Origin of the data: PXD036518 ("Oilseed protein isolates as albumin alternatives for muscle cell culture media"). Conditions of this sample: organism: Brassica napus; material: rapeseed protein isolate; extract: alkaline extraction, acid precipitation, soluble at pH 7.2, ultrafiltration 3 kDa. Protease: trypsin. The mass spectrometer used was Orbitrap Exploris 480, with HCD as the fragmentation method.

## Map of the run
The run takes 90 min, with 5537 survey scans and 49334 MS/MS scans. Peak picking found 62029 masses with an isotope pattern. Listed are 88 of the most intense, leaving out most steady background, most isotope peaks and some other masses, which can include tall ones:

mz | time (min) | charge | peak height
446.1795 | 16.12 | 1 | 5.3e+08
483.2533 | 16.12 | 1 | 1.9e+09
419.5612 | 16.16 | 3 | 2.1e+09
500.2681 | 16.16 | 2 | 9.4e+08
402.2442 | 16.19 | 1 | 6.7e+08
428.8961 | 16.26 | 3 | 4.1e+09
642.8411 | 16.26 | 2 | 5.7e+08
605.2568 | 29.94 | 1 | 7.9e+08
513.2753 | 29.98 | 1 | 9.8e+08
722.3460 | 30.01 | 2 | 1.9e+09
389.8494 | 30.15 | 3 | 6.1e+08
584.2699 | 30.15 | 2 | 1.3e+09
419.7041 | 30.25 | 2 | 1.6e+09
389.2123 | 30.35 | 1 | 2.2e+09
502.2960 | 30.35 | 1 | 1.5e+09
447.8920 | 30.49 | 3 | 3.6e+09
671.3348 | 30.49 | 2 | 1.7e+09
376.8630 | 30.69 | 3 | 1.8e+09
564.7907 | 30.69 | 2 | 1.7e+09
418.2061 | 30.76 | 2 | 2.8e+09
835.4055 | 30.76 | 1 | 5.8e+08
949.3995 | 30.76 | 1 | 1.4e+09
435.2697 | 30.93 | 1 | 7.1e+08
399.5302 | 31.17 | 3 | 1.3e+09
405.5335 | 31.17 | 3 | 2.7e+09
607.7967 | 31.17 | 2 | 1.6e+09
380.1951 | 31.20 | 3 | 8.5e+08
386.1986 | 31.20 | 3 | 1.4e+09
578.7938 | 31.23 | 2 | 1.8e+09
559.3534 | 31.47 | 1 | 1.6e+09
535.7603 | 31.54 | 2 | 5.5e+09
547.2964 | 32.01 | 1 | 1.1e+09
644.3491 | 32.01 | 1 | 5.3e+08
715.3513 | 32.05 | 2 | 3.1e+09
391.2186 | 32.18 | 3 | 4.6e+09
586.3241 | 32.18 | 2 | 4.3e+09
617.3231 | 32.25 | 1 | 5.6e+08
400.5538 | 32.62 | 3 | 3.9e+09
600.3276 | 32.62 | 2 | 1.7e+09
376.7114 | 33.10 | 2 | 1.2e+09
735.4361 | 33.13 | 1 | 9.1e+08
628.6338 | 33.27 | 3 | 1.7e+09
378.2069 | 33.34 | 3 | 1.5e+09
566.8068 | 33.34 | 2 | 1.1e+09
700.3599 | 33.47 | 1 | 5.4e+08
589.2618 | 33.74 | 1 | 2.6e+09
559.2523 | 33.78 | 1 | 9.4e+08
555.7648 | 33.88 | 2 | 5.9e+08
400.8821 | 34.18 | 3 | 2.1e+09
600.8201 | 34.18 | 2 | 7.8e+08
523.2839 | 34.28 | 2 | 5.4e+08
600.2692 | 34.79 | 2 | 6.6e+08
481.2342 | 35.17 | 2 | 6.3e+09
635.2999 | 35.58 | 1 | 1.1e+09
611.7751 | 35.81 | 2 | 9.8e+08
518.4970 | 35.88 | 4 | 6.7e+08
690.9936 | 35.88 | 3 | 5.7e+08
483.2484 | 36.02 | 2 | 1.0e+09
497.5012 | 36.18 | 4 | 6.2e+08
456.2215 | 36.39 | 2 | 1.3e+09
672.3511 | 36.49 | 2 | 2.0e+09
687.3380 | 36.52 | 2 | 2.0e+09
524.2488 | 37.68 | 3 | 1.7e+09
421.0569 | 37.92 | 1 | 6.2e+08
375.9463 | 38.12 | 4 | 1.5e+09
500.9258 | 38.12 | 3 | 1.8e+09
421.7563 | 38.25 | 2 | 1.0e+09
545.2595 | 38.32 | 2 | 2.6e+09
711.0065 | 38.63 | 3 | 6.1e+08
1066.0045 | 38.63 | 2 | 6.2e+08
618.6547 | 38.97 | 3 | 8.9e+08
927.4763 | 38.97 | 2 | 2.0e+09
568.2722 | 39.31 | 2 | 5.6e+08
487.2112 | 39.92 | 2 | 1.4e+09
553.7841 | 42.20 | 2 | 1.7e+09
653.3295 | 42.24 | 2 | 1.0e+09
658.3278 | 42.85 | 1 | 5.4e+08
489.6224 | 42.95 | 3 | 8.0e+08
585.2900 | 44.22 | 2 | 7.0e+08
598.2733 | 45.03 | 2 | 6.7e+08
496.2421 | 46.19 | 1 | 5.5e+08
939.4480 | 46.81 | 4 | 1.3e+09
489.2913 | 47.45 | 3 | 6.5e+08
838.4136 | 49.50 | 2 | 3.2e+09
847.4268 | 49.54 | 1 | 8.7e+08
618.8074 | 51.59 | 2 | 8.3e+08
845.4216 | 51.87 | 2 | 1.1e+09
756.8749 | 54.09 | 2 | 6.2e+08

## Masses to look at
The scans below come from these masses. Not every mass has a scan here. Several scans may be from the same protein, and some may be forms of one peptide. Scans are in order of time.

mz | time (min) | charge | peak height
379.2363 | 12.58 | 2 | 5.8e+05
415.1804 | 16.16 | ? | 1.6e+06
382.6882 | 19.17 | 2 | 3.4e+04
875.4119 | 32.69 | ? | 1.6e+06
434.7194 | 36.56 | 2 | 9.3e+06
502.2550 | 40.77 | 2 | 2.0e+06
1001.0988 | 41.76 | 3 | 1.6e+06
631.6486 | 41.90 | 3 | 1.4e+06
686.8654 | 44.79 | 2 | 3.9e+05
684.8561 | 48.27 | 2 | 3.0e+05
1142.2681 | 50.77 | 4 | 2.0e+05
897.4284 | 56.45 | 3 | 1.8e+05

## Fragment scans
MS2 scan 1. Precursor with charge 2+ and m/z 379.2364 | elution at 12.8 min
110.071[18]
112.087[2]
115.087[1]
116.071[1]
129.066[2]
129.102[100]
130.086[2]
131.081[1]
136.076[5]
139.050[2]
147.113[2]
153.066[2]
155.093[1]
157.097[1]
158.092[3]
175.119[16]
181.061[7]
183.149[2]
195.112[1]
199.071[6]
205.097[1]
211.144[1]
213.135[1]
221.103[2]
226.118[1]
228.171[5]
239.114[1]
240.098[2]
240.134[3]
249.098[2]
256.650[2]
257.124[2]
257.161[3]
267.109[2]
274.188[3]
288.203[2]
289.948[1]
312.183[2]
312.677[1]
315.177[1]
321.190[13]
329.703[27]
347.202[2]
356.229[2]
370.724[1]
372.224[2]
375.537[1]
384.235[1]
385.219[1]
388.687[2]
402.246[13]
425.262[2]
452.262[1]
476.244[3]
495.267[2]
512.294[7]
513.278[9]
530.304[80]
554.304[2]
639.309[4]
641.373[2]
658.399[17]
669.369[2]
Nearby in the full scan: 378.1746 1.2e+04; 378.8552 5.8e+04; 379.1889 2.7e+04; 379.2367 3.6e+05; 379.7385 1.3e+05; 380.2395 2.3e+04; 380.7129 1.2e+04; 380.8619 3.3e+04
Match: none found

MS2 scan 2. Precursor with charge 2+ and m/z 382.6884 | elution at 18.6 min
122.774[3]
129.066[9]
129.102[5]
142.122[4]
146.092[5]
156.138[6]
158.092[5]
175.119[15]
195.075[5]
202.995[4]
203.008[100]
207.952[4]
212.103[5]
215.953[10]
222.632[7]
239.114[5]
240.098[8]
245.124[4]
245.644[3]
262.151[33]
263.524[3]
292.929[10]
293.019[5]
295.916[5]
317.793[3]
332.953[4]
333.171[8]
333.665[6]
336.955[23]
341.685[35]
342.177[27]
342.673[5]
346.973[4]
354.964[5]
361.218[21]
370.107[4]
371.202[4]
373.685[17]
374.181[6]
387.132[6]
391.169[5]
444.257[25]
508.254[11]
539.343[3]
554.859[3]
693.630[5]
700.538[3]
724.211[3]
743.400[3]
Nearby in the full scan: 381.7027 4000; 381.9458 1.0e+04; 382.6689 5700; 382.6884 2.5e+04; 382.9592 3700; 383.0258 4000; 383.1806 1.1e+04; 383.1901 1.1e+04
Match: none found

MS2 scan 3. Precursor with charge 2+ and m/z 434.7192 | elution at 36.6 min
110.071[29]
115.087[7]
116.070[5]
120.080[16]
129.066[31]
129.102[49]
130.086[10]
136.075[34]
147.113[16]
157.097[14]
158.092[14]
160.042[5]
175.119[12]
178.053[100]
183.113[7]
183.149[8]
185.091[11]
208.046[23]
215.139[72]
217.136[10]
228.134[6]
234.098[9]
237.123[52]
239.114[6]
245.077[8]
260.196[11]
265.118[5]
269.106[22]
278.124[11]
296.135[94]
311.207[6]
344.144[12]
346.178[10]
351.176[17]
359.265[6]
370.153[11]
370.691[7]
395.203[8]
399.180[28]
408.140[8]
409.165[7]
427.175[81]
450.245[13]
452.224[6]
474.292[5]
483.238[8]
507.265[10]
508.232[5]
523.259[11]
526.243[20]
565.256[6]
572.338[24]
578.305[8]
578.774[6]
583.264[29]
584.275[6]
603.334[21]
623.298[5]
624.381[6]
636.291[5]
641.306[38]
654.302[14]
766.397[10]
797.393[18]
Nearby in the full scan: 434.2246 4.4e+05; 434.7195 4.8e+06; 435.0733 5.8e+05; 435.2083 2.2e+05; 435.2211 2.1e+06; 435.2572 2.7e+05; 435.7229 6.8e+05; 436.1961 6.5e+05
Match: AGVGTHMPV
Probability correct: 99%
Fragment assignments: 215.139 [y2], 346.178 [y3], 483.238 [y4], 641.306 [y6], 370.691 [y7(2+)], 797.393 [y8], 129.066 [b2], 228.134 [b3], 523.259 [b6], 654.302 [b7], 623.298 [y6-18], 636.291 [b7-18], 278.124 [internal GTH-18], 296.135 [internal GTH], 370.153 [internal THM], 395.203 [internal VGTH], 427.175 [internal GTHM], 110.071 [imm H]

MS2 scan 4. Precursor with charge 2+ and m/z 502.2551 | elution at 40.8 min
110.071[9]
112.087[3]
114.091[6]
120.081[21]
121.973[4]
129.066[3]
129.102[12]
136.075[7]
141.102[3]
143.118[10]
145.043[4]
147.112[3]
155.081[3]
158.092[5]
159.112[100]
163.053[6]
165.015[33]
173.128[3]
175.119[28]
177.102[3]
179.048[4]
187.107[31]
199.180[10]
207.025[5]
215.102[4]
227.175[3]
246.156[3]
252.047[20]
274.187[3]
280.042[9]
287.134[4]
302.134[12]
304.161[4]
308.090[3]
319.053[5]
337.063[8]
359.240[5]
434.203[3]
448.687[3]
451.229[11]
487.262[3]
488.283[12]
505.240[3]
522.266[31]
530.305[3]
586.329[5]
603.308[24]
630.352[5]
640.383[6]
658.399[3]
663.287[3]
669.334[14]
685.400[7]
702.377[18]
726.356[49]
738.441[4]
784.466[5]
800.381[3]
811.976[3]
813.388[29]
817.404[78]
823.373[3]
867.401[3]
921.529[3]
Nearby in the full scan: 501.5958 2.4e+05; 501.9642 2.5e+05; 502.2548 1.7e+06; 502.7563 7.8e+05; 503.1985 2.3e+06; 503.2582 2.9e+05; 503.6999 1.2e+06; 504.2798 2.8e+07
Match: SVDVDELAR
Probability correct: 99%
Fragment assignments: 175.119 [y1], 246.156 [y2], 359.240 [y3], 488.283 [y4], 603.308 [y5], 702.377 [y6], 817.404 [y7], 187.107 [b2], 302.134 [b3], 158.092 [y1-17], 800.381 [y7-17], 159.112 [a2], 215.102 [internal VD], 112.087 [imm R-17]

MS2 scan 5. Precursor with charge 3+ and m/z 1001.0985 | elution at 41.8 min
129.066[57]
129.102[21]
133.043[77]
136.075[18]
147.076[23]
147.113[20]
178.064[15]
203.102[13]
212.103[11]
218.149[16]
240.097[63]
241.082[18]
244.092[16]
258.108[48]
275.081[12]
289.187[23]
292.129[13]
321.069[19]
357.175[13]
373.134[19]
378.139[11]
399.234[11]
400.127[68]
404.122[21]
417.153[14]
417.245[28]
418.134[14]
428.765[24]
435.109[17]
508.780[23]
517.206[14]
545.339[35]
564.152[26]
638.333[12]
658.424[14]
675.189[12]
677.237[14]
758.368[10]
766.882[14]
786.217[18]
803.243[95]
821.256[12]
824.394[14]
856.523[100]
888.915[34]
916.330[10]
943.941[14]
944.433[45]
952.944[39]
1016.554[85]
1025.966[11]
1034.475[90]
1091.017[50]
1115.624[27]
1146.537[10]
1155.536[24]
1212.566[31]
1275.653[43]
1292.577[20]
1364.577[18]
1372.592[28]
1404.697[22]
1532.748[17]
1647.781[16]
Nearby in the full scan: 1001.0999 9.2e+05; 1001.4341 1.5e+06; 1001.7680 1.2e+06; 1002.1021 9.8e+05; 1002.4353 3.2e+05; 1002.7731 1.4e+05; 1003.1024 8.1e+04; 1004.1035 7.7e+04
Match: EQC(cam)C(cam)NELYQEDQEC(cam)VC(cam)PTLKQAAK
Probability correct: 75%
Fragment assignments: 147.113 [y1], 218.149 [y2], 289.187 [y3], 417.245 [y4], 545.339 [y5], 658.424 [y6], 856.523 [y8], 428.765 [y8(2+)], 1016.554 [y9], 508.780 [y9(2+)], 1115.624 [y10], 1275.653 [y11], 638.333 [y11(2+)], 1404.697 [y12], 1532.748 [y13], 766.882 [y13(2+)], 1647.781 [y14], 824.394 [y14(2+)], 888.915 [y15(2+)], 952.944 [y16(2+)], 1034.475 [y17(2+)], 1091.017 [y18(2+)], 1155.536 [y19(2+)], 1212.566 [y20(2+)], 1292.577 [y21(2+)], 1372.592 [y22(2+)], 258.108 [b2], 418.134 [b3], 821.256 [b6], 129.102 [y1-18], 399.234 [y4-18], 758.368 [y13-17(2+)], 943.941 [y16-18(2+)], 944.433 [y16-17(2+)], 1025.966 [y17-17(2+)], 1146.537 [y19-18(2+)], 240.097 [b2-18], 241.082 [b2-17], 400.127 [b3-18], 675.189 [b5-17], 803.243 [b6-18], 916.330 [b7-18], 244.092 [internal NE], 275.081 [internal C(cam)N], 292.129 [internal YQ], 321.069 [internal C(cam)C(cam)], 357.175 [internal NEL], 373.134 [internal QED], 404.122 [internal C(cam)NE], 435.109 [internal C(cam)C(cam)N], 517.206 [internal C(cam)NEL], 564.152 [internal C(cam)C(cam)NE], 133.043 [imm C(cam)], 136.075 [imm Y]

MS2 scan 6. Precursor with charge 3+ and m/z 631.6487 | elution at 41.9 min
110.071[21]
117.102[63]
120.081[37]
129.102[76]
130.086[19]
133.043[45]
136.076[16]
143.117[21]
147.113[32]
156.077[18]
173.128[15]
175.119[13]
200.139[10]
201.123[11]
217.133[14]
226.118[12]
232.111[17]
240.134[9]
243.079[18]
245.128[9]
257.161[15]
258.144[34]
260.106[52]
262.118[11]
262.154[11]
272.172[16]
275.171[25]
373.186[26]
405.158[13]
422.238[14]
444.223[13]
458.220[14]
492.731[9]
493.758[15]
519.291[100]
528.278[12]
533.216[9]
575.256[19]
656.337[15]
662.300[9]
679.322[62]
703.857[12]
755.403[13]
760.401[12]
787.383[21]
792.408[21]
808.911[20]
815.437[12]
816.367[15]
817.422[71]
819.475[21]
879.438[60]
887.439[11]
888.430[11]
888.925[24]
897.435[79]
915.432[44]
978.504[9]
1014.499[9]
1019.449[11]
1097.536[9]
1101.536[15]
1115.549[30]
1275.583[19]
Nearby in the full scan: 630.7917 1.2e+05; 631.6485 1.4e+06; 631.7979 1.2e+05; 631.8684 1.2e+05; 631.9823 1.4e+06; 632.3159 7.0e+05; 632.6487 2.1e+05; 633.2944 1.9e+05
Match: QMIEEGRKELMEMIR
Probability correct: 55%
Other candidates: PC(cam)LALSLC(cam)NSQNLFQK, probability 20%
The evidence is split between these peptides.
Fragment assignments (top candidate): 175.119 [y1], 679.322 [y5], 792.408 [y6], 817.422 [y13(2+)], 260.106 [b2], 373.186 [b3], 1101.536 [b9], 662.300 [y5-17], 808.911 [y13-17(2+)], 243.079 [b2-17], 232.111 [a2]

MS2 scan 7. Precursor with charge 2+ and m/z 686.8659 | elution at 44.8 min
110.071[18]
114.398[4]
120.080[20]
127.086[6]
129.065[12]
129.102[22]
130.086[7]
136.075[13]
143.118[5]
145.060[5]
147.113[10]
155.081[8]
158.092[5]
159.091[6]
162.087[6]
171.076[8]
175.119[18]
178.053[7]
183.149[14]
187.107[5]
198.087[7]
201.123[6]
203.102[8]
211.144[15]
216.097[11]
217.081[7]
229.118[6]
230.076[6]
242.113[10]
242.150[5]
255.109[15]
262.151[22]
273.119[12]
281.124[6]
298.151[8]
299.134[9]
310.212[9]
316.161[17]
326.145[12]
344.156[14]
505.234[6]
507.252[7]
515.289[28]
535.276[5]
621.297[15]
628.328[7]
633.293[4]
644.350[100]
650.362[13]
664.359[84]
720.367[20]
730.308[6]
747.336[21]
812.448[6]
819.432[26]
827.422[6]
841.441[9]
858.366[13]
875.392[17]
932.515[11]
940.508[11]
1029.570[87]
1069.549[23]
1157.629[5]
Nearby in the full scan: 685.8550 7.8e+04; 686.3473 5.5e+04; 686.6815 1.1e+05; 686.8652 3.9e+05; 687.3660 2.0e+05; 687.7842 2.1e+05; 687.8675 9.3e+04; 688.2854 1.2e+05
Match: GASGAPLVVNSSWK
Probability correct: 99%
Fragment assignments: 147.113 [y1], 507.252 [y4], 621.297 [y5], 720.367 [y6], 819.432 [y7], 932.515 [y8], 1029.570 [y9], 515.289 [y9(2+)], 1157.629 [y11], 129.065 [b2], 216.097 [b3], 273.119 [b4], 344.156 [b5], 129.102 [y1-18], 130.086 [y1-17], 316.161 [y2-17], 198.087 [b3-18], 255.109 [b4-18], 326.145 [b5-18], 310.212 [internal PLV], 159.091 [imm W]

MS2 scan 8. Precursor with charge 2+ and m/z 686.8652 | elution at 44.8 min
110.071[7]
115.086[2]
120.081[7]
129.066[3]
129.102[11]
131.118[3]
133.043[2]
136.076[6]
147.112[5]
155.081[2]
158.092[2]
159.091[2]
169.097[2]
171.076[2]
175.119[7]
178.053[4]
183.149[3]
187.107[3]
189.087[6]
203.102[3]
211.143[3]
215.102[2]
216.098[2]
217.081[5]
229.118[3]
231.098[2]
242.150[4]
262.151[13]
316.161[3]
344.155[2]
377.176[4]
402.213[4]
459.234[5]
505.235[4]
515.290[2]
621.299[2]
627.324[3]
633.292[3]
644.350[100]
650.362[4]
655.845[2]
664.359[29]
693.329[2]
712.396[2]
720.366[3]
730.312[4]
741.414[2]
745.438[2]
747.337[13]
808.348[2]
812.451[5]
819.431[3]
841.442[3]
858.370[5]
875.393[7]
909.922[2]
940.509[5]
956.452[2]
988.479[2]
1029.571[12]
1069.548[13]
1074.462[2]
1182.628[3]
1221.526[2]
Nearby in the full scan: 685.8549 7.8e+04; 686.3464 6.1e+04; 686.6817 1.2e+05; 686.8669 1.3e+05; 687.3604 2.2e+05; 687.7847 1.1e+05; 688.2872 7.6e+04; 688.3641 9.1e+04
The same precursor as scan 7 and at about the same time. Recurring here: that scan's b3, b5, y1, y5, y6, y7, y9 and y9(2+).
Match: GASGAPLVVNSSWK
Probability correct: 90%
Fragment assignments: 147.112 [y1], 621.299 [y5], 720.366 [y6], 819.431 [y7], 1029.571 [y9], 515.290 [y9(2+)], 129.066 [b2], 216.098 [b3], 344.155 [b5], 129.102 [y1-18], 402.213 [y3-18], 316.161 [a5], 159.091 [imm W]

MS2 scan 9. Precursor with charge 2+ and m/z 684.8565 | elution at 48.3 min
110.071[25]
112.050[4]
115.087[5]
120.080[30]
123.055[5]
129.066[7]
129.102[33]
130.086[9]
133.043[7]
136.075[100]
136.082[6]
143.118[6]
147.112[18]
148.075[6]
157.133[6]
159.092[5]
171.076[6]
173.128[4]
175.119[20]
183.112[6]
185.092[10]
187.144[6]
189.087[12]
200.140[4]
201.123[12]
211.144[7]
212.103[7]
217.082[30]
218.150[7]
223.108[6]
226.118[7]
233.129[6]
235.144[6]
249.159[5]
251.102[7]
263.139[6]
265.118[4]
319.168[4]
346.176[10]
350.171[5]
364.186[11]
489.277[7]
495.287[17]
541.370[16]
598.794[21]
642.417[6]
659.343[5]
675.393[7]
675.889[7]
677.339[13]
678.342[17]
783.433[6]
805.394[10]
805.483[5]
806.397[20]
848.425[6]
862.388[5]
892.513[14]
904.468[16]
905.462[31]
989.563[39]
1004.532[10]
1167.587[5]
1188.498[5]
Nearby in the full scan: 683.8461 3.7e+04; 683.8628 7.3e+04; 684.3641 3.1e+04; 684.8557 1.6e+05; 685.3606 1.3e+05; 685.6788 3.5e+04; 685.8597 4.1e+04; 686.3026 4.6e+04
Match: SEYPSYTPLLAK
Probability correct: 99%
Fragment assignments: 147.112 [y1], 218.150 [y2], 541.370 [y5], 642.417 [y6], 805.483 [y7], 892.513 [y8], 989.563 [y9], 495.287 [y9(2+)], 217.082 [b2], 129.102 [y1-18], 130.086 [y1-17], 200.140 [y2-18], 201.123 [y2-17], 189.087 [a2], 659.343 [internal PSYTPL], 136.075 [imm Y]

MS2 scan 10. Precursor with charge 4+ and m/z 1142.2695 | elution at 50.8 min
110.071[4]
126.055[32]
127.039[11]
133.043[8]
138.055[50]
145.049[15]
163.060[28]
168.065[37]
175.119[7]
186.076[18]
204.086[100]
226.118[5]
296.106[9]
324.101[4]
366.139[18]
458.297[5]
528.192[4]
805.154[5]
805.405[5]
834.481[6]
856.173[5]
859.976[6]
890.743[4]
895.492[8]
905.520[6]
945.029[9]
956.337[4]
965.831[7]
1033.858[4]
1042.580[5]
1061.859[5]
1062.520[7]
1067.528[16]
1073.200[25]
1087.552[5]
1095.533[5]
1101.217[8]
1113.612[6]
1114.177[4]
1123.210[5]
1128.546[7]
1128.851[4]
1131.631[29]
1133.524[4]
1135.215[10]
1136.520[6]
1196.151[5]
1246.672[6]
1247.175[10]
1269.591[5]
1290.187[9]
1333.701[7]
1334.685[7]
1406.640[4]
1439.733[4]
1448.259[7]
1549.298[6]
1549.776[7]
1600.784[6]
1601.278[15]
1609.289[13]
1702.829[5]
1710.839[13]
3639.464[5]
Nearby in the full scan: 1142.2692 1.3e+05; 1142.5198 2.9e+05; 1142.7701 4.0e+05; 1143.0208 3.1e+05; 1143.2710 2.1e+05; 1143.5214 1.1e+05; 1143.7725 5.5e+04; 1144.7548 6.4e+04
Match: not identified

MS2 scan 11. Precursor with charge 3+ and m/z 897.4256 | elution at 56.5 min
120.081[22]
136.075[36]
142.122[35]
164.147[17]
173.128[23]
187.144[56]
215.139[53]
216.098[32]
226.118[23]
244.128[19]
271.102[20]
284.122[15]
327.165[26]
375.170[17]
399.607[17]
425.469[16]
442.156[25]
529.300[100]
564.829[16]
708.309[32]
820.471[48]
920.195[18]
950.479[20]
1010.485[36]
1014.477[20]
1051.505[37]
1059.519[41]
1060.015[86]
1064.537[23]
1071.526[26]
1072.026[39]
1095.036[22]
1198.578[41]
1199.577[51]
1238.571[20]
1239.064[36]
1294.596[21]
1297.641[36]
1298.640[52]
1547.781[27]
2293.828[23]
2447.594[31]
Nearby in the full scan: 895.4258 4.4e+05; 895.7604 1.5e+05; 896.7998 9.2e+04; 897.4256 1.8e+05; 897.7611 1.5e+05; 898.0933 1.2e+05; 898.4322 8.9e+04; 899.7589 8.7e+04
Match: ITGDDAPGETWHIVFTTEGEVPYR
Probability correct: 90%
Fragment assignments: 1051.505 [y9], 1198.578 [y10], 1297.641 [y11], 1547.781 [y13], 1059.519 [y18(2+)], 1095.036 [y19(2+)], 1238.571 [y22(2+)], 215.139 [b2], 1014.477 [b19(2+)], 187.144 [a2], 226.118 [internal APG], 284.122 [internal DAP], 708.309 [internal PGETWH], 120.081 [imm F], 136.075 [imm Y], 1060.015 [y18(2+) isotope], 1199.577 [y10 isotope], 1239.064 [y22(2+) isotope], 1298.640 [y11 isotope]

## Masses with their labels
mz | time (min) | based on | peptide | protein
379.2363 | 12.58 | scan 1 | unassigned | -
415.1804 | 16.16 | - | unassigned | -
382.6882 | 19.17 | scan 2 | unassigned | -
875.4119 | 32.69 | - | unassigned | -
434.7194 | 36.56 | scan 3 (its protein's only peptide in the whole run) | AGVGTHMPV | Auxin-responsive protein (A0ABQ8C9B4) (rests on one peptide)
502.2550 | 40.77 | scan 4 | SVDVDELAR | tripeptidyl-peptidase II (A0ABQ8E0Z5)
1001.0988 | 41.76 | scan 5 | EQC(cam)C(cam)NELYQEDQEC(cam)VC(cam)PTLKQAAK (uncertain) | -
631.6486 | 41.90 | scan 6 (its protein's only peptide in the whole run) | QMIEEGRKELMEMIR (uncertain) | Uncharacterized protein (A0A1U8PJ31), if the peptide is right (rests on one peptide)
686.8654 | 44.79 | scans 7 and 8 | GASGAPLVVNSSWK | tripeptidyl-peptidase II (A0ABQ8E0Z5)
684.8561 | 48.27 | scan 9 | SEYPSYTPLLAK | tripeptidyl-peptidase II (A0ABQ8E0Z5)
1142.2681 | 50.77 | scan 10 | unassigned | -
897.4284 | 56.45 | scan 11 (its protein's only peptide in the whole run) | ITGDDAPGETWHIVFTTEGEVPYR | alpha-mannosidase (A0A816NQQ7) (rests on one peptide)

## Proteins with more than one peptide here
- Scans 4, 7, 8 and 9: 3 peptides of tripeptidyl-peptidase II (HID58_012409, A0ABQ8E0Z5). These scans cover residues 158-171, 1161-1172 and 1203-1211 of its 1359 residues.